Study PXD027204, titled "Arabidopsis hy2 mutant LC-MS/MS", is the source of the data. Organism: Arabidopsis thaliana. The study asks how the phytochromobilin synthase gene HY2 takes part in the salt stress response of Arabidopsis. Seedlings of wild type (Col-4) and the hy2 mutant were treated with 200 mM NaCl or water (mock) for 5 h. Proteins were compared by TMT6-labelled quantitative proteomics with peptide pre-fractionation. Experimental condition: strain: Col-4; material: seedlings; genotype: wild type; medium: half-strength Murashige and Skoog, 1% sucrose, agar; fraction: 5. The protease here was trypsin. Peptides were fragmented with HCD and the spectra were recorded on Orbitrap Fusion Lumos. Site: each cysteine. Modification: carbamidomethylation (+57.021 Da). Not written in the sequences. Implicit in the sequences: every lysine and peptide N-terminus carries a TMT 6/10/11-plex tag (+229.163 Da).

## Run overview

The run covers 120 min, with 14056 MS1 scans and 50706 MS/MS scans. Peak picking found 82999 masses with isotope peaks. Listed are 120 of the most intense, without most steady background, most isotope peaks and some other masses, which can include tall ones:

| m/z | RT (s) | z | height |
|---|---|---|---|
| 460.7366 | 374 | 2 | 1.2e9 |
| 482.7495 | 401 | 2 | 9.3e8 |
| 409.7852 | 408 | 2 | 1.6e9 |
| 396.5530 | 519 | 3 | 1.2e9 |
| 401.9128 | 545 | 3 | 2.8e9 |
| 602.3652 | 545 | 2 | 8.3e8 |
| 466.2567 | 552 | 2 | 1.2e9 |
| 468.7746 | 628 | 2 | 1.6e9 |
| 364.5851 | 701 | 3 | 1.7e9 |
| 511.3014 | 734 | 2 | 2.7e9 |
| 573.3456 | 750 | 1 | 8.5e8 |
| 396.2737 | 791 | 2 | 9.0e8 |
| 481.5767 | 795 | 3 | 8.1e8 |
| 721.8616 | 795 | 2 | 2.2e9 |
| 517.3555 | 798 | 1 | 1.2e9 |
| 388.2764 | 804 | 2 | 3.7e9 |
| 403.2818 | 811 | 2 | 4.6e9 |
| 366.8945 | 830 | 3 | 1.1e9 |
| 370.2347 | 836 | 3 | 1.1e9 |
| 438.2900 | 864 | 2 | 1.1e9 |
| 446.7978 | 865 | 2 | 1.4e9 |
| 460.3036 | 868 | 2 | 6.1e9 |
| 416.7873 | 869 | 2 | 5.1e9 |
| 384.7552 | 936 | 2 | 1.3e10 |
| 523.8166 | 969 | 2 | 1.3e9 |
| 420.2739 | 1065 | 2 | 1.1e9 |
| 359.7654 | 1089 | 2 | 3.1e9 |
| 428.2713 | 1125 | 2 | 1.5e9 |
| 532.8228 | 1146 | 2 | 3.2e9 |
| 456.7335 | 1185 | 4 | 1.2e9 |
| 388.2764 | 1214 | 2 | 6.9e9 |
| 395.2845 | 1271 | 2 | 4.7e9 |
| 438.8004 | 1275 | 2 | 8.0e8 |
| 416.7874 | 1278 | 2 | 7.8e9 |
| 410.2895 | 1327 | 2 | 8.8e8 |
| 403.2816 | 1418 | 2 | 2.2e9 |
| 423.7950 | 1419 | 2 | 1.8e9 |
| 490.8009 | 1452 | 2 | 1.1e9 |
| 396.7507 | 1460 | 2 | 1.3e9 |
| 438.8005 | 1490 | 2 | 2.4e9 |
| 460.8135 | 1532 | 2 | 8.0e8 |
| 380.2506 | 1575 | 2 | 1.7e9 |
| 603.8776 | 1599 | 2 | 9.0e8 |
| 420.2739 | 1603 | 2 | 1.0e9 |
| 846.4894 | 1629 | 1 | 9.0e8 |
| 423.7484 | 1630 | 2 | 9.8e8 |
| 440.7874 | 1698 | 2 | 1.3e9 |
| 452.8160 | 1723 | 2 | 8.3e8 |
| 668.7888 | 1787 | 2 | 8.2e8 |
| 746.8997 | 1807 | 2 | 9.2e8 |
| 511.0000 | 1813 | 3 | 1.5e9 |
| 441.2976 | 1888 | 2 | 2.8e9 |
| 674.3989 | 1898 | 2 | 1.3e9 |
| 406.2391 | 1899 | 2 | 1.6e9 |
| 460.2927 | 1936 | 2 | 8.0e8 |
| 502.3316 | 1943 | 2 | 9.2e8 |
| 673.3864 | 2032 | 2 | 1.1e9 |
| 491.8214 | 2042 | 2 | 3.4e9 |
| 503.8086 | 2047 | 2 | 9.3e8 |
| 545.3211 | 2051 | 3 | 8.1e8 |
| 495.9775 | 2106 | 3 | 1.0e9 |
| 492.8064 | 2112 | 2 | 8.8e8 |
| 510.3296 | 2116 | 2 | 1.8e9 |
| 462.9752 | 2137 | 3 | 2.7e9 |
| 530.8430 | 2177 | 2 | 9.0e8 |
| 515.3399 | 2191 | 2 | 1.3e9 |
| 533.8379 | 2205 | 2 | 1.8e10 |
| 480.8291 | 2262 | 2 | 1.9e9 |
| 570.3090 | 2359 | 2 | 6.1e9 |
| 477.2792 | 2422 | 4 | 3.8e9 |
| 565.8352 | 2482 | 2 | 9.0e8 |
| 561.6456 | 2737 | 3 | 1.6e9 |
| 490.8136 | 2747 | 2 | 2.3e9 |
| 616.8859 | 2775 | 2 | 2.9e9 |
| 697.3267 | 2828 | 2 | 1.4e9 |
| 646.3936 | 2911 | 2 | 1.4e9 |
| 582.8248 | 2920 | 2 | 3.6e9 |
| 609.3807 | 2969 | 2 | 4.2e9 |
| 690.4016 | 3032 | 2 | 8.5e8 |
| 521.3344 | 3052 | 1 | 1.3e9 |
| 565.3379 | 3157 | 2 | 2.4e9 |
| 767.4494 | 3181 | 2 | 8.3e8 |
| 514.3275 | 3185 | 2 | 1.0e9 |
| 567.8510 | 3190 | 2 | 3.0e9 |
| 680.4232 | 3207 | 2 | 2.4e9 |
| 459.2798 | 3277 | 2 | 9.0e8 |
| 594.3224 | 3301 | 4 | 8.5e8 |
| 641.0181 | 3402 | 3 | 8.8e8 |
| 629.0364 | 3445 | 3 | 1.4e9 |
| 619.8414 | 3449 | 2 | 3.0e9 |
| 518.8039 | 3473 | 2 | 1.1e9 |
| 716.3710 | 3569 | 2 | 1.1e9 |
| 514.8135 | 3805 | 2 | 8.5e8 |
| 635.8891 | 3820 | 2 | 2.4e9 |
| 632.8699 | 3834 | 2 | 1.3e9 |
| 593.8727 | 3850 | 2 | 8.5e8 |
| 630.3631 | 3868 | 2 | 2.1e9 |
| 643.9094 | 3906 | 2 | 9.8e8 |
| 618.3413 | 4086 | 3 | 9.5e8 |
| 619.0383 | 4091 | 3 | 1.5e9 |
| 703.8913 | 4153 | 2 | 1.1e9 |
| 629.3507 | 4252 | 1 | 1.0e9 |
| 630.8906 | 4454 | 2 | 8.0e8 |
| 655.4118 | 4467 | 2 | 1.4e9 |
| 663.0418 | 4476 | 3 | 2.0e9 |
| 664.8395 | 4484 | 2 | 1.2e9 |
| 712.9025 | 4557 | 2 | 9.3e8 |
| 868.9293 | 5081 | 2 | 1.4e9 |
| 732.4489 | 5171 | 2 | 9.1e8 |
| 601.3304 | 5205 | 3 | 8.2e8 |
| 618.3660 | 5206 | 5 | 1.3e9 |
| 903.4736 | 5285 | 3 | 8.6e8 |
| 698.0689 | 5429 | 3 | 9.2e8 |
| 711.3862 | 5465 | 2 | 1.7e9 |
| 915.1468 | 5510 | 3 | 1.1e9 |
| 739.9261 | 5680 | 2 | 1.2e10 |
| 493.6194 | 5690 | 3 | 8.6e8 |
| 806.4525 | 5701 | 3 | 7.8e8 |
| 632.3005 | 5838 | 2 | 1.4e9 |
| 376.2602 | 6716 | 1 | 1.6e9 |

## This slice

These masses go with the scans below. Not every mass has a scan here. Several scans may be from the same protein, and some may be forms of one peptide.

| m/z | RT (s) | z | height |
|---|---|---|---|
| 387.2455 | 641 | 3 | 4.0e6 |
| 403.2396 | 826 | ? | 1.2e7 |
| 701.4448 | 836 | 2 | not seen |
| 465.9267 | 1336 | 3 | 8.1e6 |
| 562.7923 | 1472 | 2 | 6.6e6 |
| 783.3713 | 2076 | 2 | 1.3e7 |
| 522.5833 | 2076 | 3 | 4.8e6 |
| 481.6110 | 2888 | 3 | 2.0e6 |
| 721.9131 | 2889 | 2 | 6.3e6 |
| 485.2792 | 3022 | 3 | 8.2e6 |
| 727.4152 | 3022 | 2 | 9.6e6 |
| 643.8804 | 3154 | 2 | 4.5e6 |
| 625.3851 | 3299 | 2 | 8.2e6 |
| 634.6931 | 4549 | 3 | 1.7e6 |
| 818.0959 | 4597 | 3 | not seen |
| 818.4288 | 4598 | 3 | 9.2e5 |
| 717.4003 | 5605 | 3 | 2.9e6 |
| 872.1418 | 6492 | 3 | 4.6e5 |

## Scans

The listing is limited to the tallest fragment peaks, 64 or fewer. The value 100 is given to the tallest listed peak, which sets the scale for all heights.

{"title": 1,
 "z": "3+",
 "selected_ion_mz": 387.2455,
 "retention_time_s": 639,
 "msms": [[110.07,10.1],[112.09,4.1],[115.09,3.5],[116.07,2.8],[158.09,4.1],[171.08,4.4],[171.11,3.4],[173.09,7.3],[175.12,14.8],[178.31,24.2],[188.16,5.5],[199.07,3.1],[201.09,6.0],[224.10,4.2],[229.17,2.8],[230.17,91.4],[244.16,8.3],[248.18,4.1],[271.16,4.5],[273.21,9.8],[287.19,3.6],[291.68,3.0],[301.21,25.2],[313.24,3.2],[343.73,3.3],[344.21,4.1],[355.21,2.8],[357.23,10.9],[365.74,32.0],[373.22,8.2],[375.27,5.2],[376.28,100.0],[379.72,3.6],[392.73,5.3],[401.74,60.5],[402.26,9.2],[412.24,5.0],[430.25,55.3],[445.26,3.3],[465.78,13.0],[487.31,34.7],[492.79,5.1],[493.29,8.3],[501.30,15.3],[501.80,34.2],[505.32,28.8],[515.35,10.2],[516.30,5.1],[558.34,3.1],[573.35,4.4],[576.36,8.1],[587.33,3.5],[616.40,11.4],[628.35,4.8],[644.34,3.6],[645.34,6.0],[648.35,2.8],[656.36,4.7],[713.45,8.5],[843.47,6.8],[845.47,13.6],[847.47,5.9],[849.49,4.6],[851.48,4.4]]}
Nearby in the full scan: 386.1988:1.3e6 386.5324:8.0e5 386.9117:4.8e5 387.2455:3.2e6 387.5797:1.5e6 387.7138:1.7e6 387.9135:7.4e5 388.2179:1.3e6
Peak identities: none
Candidate sequences: no confident match

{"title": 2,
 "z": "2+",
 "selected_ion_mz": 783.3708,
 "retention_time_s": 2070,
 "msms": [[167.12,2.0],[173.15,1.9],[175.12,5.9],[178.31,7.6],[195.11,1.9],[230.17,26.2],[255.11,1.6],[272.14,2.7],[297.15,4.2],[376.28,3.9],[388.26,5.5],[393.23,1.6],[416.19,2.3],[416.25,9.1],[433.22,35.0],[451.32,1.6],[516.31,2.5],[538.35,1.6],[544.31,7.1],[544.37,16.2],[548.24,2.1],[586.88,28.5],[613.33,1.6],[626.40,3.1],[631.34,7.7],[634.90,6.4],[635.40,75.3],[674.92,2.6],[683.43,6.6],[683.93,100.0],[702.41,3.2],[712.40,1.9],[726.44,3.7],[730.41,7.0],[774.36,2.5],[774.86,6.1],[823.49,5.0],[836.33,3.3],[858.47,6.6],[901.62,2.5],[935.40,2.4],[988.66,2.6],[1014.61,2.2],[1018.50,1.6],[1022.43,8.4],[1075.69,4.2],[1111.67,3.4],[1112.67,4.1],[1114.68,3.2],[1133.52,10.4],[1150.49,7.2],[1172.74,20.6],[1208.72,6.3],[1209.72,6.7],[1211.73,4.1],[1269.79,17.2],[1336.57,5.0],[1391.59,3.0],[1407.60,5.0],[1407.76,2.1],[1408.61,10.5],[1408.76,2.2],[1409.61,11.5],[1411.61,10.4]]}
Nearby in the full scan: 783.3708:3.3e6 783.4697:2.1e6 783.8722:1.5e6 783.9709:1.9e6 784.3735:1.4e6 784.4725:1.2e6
Peak identities:
175.12 y1
433.22 y4
548.24 y5
836.33 y7
935.40 y8
1022.43 y9
1150.49 y10
416.25 b1
544.31 b2
631.34 b3
730.41 b4
858.47 b5
1018.50 b6
1133.52 b7
272.14 y2-NH3
416.19 y4-NH3
613.33 b3-H2O
712.40 b4-H2O
388.26 a1
516.31 a2
702.41 a4
774.36 precursor-H2O++
774.86 precursor-NH3++
230.17 whole tag
Candidate sequences: {"WQSVQCDGSNR": 0.99}
From: Receptor-like kinase TMK3 (TMK3, Q9SIT1)

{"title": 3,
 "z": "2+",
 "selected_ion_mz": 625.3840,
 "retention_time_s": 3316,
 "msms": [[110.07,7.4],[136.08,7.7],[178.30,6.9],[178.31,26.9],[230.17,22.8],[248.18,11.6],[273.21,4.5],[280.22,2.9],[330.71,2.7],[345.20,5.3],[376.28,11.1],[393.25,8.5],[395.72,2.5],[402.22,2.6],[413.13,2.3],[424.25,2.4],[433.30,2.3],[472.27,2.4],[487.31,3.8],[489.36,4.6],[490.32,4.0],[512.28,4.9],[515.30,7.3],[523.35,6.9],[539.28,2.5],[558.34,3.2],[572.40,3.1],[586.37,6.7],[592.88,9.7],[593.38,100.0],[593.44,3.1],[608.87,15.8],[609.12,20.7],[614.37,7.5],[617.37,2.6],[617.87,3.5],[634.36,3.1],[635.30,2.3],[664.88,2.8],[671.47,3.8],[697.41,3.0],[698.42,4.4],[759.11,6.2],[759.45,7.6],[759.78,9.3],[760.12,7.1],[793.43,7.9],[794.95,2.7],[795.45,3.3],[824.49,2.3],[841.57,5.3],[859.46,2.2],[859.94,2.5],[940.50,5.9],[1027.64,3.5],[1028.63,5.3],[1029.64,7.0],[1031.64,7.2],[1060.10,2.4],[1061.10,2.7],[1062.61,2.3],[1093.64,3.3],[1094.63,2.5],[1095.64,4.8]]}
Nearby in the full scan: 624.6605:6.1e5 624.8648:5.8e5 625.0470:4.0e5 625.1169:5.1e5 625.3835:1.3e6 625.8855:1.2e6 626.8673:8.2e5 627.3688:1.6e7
Peak identities:
376.28 y1
489.36 y2
345.20 b1
402.22 b2
515.30 b3
614.37 b4
572.40 y3-CH4SO
671.47 y4-CH4SO
841.57 y6-CH4SO
487.31 a3
586.37 a4
593.38 precursor-CH4SO++
230.17 whole tag
Candidate sequences: {"DGIVM(ox)LK": 0.90}
From: Peroxidase 21 (PER21, Q42580)

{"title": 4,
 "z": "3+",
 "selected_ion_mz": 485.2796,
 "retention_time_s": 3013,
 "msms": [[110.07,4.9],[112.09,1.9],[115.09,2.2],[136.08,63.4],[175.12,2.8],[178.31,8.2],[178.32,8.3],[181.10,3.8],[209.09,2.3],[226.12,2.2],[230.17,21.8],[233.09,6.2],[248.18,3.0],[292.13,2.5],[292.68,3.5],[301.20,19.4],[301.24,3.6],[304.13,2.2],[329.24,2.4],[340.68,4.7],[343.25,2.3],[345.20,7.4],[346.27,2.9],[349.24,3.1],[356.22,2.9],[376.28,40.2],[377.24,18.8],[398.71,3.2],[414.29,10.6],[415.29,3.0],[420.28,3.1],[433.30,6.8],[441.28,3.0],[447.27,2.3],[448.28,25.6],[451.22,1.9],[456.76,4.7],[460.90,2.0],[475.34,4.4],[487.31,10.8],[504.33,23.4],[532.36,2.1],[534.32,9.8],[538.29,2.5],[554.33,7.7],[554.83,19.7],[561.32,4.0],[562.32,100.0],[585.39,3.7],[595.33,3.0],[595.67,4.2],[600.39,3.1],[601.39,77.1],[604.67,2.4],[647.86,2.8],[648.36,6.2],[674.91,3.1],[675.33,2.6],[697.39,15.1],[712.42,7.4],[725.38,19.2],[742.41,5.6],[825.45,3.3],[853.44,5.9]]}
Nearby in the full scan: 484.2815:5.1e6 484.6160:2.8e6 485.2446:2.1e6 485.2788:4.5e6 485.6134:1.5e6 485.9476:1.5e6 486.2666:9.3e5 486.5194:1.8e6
Peak identities:
376.28 y1
504.33 y2
601.39 y3
301.20 y3++
377.24 b1
448.28 b2
562.32 b3
725.38 b4
853.44 b5
487.31 y2-NH3
292.68 y3-NH3++
712.42 y4-NH3
349.24 a1
420.28 a2
534.32 a3
697.39 a4
825.45 a5
226.12 int QP
292.13 int YQ
136.08 immonium Y
230.17 whole tag
Candidate sequences: {"FANYQPQK": 0.99}
From: La protein 1 (LA1, Q93ZV7)

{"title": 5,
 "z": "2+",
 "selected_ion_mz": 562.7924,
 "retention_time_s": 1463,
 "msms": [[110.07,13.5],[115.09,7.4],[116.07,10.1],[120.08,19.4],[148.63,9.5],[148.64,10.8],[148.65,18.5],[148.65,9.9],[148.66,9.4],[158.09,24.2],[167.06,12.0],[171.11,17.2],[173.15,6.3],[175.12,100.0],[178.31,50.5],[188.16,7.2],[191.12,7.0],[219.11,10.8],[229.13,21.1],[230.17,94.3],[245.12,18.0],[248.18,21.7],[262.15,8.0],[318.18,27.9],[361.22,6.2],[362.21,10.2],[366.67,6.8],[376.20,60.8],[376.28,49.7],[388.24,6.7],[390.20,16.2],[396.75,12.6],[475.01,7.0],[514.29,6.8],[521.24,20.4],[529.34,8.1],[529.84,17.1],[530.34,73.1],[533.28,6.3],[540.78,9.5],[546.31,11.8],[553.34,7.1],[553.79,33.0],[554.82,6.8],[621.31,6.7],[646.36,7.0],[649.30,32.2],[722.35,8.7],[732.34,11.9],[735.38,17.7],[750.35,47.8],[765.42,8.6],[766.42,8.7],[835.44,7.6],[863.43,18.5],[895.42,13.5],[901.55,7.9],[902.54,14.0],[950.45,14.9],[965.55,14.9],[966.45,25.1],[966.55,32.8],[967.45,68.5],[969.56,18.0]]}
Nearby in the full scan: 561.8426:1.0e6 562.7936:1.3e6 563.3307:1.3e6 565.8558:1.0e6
Peak identities:
175.12 y1
262.15 y2
735.38 y6
390.20 b1
521.24 b2
649.30 b3
750.35 b4
863.43 b5
158.09 y1-NH3
245.12 y2-NH3
732.34 b4-H2O
362.21 a1
621.31 a3
722.35 a4
835.44 a5
553.79 precursor-H2O++
230.17 whole tag
Candidate sequences: {"CMQTLSR": 0.98}
From: Protein IQ-DOMAIN 2 (IQD2, Q93ZH7) (or a close relative)

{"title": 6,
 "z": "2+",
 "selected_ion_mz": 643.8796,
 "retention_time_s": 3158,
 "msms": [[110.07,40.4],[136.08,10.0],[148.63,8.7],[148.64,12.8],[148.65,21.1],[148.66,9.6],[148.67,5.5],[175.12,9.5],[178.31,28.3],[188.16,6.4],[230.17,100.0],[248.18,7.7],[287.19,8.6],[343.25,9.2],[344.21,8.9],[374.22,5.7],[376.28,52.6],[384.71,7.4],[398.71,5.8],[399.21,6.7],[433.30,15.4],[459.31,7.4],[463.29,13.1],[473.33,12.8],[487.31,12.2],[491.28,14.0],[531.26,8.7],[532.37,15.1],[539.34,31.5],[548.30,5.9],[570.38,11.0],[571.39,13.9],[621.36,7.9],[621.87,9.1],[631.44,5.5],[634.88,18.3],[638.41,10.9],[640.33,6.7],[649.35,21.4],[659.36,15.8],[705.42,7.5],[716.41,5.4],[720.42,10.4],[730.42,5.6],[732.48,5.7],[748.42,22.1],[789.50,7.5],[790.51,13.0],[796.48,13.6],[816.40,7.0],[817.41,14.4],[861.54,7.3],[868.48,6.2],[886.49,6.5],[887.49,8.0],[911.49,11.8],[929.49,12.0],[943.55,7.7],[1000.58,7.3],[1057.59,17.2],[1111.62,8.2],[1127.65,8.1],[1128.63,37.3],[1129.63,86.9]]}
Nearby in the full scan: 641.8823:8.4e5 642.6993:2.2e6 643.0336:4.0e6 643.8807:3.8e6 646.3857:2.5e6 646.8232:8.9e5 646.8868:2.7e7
Peak identities:
376.28 y1
539.34 y2
638.41 y3
796.48 y5
943.55 y6
1000.58 y7
287.19 b1
344.21 b2
491.28 b3
548.30 b4
649.35 b5
748.42 b6
911.49 b7
730.42 b6-H2O
463.29 a3
621.36 a5
720.42 a6
634.88 precursor-H2O++
136.08 immonium Y
230.17 whole tag
Candidate sequences: {"GGFGTVYK": 0.99}
From: Receptor-like kinase TMK3 (TMK3, Q9SIT1) (or a close relative)

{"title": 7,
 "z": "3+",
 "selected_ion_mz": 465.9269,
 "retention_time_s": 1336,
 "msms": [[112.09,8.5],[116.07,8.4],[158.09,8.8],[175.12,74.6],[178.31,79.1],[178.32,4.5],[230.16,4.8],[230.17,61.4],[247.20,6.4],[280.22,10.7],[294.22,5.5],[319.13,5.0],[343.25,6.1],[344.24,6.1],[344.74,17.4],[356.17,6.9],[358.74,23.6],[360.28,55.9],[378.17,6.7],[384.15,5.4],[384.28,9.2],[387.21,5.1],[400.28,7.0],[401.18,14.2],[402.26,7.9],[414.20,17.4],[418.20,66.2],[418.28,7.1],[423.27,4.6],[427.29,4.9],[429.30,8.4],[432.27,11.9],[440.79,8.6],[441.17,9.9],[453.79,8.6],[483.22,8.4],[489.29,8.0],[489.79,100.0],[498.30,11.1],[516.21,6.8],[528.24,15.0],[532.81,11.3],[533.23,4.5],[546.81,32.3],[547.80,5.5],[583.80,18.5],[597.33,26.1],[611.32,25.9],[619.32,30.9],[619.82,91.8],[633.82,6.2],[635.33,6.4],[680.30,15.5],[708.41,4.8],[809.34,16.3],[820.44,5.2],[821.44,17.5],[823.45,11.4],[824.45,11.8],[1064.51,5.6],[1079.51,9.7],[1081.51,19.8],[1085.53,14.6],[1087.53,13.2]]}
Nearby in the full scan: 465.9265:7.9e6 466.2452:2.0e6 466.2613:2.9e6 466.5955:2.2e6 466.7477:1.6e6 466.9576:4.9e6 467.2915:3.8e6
Peak identities:
175.12 y1
418.20 y3
533.23 y4
680.30 y5
809.34 y6
294.22 b1++
358.74 b2++
432.27 b3++
489.79 b4++
546.81 b5++
611.32 b6++
158.09 y1-NH3
401.18 y3-NH3
516.21 y4-NH3
423.27 b3-H2O++
112.09 immonium R-NH3
230.17 whole tag
Candidate sequences: {"KEFDNER": 0.99}
From: La protein 1 (LA1, Q93ZV7)

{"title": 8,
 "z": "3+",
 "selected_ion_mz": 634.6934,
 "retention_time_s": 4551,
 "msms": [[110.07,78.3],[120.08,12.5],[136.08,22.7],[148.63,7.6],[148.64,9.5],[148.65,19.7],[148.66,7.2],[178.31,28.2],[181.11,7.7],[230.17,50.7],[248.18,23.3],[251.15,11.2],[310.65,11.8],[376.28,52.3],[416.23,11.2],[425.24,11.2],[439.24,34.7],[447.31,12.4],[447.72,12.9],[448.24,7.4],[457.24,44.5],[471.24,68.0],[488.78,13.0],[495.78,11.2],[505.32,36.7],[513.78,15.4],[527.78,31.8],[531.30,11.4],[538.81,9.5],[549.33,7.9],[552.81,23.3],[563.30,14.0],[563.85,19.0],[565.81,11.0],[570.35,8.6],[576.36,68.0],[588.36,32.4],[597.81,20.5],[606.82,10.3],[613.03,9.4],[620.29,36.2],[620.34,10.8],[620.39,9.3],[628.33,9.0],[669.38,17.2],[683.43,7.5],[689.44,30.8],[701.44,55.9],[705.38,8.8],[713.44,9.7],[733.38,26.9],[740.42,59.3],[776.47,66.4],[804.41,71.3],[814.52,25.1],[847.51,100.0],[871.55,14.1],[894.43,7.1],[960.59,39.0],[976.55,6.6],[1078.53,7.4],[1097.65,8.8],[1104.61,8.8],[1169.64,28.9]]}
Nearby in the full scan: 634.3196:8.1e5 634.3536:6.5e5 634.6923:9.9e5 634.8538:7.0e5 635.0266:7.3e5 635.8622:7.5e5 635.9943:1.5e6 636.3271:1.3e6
Peak identities: none
Candidate sequences: no peptide assigned
Seems to contain ions of: ADGM(ox)IAHLASLAEK, 3+, precursor 634.36. Ions: y1 376.28, b2 416.23, y2 505.32, y3 576.36, b4 620.29, y4 689.44, b5 733.38, y5 776.47, b6 804.41, y6 847.51, y7 960.59, y8 1097.65

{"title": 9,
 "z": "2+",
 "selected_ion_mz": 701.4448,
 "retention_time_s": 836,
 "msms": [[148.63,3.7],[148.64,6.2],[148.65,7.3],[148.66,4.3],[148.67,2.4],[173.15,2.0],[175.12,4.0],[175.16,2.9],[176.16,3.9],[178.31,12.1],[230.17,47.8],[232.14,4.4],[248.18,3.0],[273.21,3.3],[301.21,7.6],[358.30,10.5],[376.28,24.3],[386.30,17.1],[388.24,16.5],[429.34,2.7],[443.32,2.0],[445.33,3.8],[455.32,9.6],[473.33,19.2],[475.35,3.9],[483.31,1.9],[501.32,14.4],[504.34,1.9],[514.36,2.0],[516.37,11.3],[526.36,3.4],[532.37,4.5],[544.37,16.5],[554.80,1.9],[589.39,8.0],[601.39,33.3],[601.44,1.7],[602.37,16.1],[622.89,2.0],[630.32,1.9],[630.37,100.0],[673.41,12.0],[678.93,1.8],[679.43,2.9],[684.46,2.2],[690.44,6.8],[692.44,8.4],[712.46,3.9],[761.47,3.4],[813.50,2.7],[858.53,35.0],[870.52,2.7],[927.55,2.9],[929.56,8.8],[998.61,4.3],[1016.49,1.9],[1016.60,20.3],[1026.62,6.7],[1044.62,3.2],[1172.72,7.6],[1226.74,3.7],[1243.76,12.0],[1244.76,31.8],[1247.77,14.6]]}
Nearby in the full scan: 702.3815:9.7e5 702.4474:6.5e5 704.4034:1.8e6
Peak identities: none
Candidate sequences: no peptide assigned

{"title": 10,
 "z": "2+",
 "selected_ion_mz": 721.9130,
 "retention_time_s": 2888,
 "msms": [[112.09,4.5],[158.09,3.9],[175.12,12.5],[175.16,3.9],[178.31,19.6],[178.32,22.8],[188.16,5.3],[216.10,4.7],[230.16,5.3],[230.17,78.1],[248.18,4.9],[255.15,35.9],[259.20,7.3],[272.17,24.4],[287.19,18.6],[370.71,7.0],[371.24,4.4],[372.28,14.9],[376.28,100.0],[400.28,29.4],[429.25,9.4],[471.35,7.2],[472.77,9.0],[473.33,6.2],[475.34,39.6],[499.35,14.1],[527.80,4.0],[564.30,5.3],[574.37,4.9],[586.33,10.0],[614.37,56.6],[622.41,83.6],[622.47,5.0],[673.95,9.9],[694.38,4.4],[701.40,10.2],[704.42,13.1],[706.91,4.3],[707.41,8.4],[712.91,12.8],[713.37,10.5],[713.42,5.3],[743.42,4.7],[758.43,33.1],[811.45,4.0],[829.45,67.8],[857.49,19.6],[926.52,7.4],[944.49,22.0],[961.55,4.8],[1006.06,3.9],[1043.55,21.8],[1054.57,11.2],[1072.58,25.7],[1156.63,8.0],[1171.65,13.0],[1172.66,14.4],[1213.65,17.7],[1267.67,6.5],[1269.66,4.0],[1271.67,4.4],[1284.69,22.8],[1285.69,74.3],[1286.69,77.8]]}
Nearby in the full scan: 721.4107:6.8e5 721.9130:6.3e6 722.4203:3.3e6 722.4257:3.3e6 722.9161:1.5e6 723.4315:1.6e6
Peak identities:
175.12 y1
272.17 y2
371.24 y3
586.33 y5
829.45 y8
944.49 y9
1043.55 y10
1156.63 y11
287.19 b1
400.28 b2
499.35 b3
614.37 b4
701.40 b5
758.43 b6
857.49 b7
1072.58 b9
1171.65 b10
158.09 y1-NH3
255.15 y2-NH3
811.45 y8-H2O
926.52 b8-H2O
1054.57 b9-H2O
259.20 a1
372.28 a2
471.35 a3
712.91 precursor-H2O++
216.10 int SQ
112.09 immonium R-NH3
230.17 whole tag
1172.66 b10 M+1
Candidate sequences: {"GLVDSGVSQVPR": 0.99}
From: 1-aminocyclopropane-1-carboxylate oxidase homolog 3 (At1g06650, Q8H1S4)

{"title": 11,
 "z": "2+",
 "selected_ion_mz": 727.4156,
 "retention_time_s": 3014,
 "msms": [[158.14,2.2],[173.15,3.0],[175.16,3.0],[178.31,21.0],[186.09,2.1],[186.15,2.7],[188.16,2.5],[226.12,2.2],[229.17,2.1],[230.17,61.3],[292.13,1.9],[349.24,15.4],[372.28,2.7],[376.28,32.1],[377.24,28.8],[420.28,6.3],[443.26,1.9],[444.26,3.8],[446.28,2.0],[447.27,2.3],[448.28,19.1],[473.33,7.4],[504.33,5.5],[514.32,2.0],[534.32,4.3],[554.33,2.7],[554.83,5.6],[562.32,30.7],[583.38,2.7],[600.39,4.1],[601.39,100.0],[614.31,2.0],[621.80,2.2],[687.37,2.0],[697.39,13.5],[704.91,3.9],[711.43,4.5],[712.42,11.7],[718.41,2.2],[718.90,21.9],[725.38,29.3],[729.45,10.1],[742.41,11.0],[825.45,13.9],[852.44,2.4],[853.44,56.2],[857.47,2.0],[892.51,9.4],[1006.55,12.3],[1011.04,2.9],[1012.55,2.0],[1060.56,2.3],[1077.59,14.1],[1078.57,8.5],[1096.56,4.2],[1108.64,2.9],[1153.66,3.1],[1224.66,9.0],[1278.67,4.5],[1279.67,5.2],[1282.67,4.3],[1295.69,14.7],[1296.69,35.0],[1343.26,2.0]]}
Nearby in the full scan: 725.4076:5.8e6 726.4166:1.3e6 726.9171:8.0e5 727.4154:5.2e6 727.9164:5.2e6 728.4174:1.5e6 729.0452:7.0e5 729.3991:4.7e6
Same neutral mass as scan 4, at another charge and at about the same time. Shared peaks include that scan's b1, b2, b3, b4, b5, y1, y2 and y3.
Peak identities:
376.28 y1
504.33 y2
601.39 y3
729.45 y4
892.51 y5
1006.55 y6
1077.59 y7
377.24 b1
448.28 b2
562.32 b3
725.38 b4
853.44 b5
583.38 y3-H2O
711.43 y4-H2O
712.42 y4-NH3
1060.56 y7-NH3
349.24 a1
420.28 a2
534.32 a3
697.39 a4
825.45 a5
718.41 precursor-H2O++
718.90 precursor-NH3++
186.09 int AN
226.12 int QP
292.13 int YQ
230.17 whole tag
Candidate sequences: {"FANYQPQK": 0.99}
From: La protein 1 (LA1, Q93ZV7)

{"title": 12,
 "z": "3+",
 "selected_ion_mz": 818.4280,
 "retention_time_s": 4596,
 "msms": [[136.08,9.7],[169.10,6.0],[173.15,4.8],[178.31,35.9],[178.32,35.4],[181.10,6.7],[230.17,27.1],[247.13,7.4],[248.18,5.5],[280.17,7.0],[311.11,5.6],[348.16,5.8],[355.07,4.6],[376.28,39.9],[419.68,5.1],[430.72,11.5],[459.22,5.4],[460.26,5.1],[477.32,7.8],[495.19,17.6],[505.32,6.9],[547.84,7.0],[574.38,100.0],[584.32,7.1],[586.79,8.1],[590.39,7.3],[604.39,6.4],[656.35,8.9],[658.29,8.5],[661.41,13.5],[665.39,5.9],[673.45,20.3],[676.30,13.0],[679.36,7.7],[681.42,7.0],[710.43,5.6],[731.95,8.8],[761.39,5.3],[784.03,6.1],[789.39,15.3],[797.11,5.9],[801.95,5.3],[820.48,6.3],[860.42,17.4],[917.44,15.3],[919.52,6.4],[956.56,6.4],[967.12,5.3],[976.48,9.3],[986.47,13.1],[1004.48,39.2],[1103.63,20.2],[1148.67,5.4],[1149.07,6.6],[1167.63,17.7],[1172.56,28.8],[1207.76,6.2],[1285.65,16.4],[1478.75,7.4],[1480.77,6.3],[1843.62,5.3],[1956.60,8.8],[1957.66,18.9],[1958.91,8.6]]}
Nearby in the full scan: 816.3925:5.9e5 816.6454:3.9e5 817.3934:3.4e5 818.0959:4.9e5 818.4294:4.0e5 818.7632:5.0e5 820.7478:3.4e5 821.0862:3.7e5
Peak identities:
376.28 y1
477.32 y2
574.38 y3
673.45 y4
820.48 y5
1167.63 y8
584.32 y8++
676.30 b4
789.39 b5
860.42 b6
917.44 b7
1004.48 b8
1172.56 b10
1285.65 b11
1103.63 y8-CH4SO
658.29 b4-H2O
986.47 b8-H2O
761.39 a5
976.48 a8
169.10 int PA
311.11 int YM(ox)
348.16 int PSY
495.19 int PSYM(ox)
136.08 immonium Y
230.17 whole tag
Candidate sequences: {"DDESLAGSPALPSYM(ox)VPTK via the M+1 peak": 0.99}
From: Protein IQ-DOMAIN 2 (IQD2, Q93ZH7)

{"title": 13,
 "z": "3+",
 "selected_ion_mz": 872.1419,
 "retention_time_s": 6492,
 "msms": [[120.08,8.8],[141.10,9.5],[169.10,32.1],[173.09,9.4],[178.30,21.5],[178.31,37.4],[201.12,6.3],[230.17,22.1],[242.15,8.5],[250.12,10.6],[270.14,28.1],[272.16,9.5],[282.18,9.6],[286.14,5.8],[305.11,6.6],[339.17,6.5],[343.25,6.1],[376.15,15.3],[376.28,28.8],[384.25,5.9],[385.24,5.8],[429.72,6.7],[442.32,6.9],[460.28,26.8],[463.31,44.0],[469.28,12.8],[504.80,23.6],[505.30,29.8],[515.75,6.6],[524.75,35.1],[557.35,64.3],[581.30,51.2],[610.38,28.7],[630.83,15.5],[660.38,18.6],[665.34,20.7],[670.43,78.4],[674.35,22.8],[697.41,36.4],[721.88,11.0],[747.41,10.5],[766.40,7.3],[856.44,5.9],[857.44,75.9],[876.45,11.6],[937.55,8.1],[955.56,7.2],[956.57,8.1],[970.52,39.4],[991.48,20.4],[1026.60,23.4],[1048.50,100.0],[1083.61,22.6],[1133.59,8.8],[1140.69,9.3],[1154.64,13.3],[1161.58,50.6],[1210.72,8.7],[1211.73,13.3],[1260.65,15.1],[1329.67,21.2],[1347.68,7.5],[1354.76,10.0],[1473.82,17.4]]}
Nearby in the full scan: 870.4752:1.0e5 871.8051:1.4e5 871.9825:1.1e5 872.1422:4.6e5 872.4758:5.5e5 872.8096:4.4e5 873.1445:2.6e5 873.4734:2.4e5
Peak identities:
376.28 y1
463.31 y2
610.38 y3
697.41 y4
857.44 y5
970.52 y6
1083.61 y7
1154.64 y8
1354.76 y10
660.38 b4
747.41 b5
876.45 b6
991.48 b7
1048.50 b8
1161.58 b9
1260.65 b10
1347.68 b11
1133.59 y19-H2O++
1329.67 b11-H2O
201.12 int VT
272.16 int SLA
286.14 int DGL
385.24 int SLAL
120.08 immonium F
230.17 whole tag
Candidate sequences: {"TVTESEDGLVSLALICSFSK": 0.99}
From: La protein 1 (LA1, Q93ZV7)

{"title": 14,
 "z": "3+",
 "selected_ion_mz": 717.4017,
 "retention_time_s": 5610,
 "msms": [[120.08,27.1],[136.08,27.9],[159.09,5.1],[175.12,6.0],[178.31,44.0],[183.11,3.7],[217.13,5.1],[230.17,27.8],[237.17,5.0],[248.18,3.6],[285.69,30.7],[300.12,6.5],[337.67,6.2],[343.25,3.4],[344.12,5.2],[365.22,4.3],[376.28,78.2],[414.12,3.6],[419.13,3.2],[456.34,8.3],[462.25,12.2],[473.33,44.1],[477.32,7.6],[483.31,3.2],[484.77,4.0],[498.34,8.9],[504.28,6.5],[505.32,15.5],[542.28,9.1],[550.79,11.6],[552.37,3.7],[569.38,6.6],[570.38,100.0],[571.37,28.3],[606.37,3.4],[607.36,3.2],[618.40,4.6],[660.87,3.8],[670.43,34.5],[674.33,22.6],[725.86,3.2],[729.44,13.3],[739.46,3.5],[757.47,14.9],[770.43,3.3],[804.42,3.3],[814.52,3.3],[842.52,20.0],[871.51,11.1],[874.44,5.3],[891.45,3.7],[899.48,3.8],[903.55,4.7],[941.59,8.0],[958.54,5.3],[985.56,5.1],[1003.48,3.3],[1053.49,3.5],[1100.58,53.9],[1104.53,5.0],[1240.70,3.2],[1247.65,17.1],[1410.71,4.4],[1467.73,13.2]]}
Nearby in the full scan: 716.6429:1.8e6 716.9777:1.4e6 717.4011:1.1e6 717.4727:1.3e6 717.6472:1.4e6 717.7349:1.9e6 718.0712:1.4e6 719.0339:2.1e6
Peak identities:
376.28 y1
473.33 y2
237.17 y2++
570.38 y3
285.69 y3++
903.55 y6
343.25 b1
456.34 b2
571.37 b3
670.43 b4
757.47 b5
871.51 b6
985.56 b7
1100.58 b8
1247.65 b9
1410.71 b10
1467.73 b11
552.37 y3-H2O
739.46 b5-H2O
344.12 int NND
365.22 int GIPP
120.08 immonium F
136.08 immonium Y
230.17 whole tag
Candidate sequences: {"LLDVSNNDFYGIPPK": 0.99}
From: Receptor-like kinase TMK3 (TMK3, Q9SIT1)

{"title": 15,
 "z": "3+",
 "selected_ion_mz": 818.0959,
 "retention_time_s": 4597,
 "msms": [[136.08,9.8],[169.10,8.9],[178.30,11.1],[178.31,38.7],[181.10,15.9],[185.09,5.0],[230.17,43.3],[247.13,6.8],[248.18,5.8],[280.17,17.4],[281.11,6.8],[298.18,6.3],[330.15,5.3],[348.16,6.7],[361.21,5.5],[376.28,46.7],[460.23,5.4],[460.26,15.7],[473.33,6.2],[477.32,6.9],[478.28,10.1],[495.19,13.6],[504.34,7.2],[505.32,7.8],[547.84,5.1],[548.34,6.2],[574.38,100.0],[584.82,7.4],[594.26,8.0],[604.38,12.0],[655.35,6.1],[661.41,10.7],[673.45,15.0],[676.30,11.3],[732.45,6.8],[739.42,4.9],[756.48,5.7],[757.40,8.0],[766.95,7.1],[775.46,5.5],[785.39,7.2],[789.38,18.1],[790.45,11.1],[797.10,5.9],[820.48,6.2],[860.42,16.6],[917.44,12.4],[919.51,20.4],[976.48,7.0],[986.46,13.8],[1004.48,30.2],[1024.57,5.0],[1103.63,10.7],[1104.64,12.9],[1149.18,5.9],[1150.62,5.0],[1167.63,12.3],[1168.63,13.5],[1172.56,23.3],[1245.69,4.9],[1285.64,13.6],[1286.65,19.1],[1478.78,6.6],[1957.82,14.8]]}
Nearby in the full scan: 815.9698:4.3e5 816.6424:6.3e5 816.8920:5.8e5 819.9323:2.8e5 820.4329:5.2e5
Peak identities:
376.28 y1
477.32 y2
574.38 y3
673.45 y4
820.48 y5
1167.63 y8
460.23 b2
676.30 b4
789.38 b5
860.42 b6
917.44 b7
1004.48 b8
1172.56 b10
1285.64 b11
756.48 y5-CH4SO
1103.63 y8-CH4SO
986.46 b8-H2O
976.48 a8
169.10 int PA
185.09 int SP
280.17 int LPS-H2O
298.18 int LPS
330.15 int PSY-H2O
348.16 int PSY
495.19 int PSYM(ox)
594.26 int PSYM(ox)V
136.08 immonium Y
230.17 whole tag
1104.64 y8-CH4SO M+1
1168.63 y8 M+1
1286.65 b11 M+1
Candidate sequences: {"DDESLAGSPALPSYM(ox)VPTK": 0.99}
From: Protein IQ-DOMAIN 2 (IQD2, Q93ZH7)

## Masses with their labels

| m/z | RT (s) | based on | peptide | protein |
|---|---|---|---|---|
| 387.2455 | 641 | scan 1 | unlabelled | - |
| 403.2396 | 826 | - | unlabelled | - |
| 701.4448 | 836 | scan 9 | unlabelled | - |
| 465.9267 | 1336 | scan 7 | KEFDNER | LA1 |
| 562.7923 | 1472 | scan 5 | CMQTLSR | IQD2 (or a close relative) |
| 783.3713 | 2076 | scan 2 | WQSVQCDGSNR | TMK3 |
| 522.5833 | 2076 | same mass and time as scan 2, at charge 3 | WQSVQCDGSNR | TMK3 |
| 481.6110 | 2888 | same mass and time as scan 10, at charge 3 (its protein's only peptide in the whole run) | GLVDSGVSQVPR | At1g06650 (rests on one peptide) |
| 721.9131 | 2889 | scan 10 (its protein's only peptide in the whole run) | GLVDSGVSQVPR | At1g06650 (rests on one peptide) |
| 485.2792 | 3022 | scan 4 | FANYQPQK | LA1 |
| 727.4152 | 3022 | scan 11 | FANYQPQK | LA1 |
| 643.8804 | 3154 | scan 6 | GGFGTVYK | TMK3 (or a close relative) |
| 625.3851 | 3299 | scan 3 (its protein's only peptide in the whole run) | DGIVM(ox)LK | PER21 (rests on one peptide) |
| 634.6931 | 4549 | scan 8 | unlabelled | - |
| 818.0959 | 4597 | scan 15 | DDESLAGSPALPSYM(ox)VPTK | IQD2 |
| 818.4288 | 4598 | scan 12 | DDESLAGSPALPSYM(ox)VPTK via the M+1 peak | IQD2 |
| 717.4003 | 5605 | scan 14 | LLDVSNNDFYGIPPK | TMK3 |
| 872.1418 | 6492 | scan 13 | TVTESEDGLVSLALICSFSK | LA1 |

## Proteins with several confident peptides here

- Scans 2, 6 and 14: 3 peptides of Receptor-like kinase TMK3 (TMK3, Q9SIT1). These scans cover residues 56-66, 416-430 and 594-601 of its 943 residues. 1 of the peptides could also come from a close relative.
- Scans 4, 7, 11 and 13: 3 peptides of La protein 1 (LA1, Q93ZV7). These scans cover residues 36-55, 192-198 and 205-212 of its 433 residues.
- Scans 5, 12 and 15: 2 peptides of Protein IQ-DOMAIN 2 (IQD2, Q93ZH7). These scans cover residues 162-168 and 378-396 of its 461 residues. 1 of the peptides could also come from a close relative.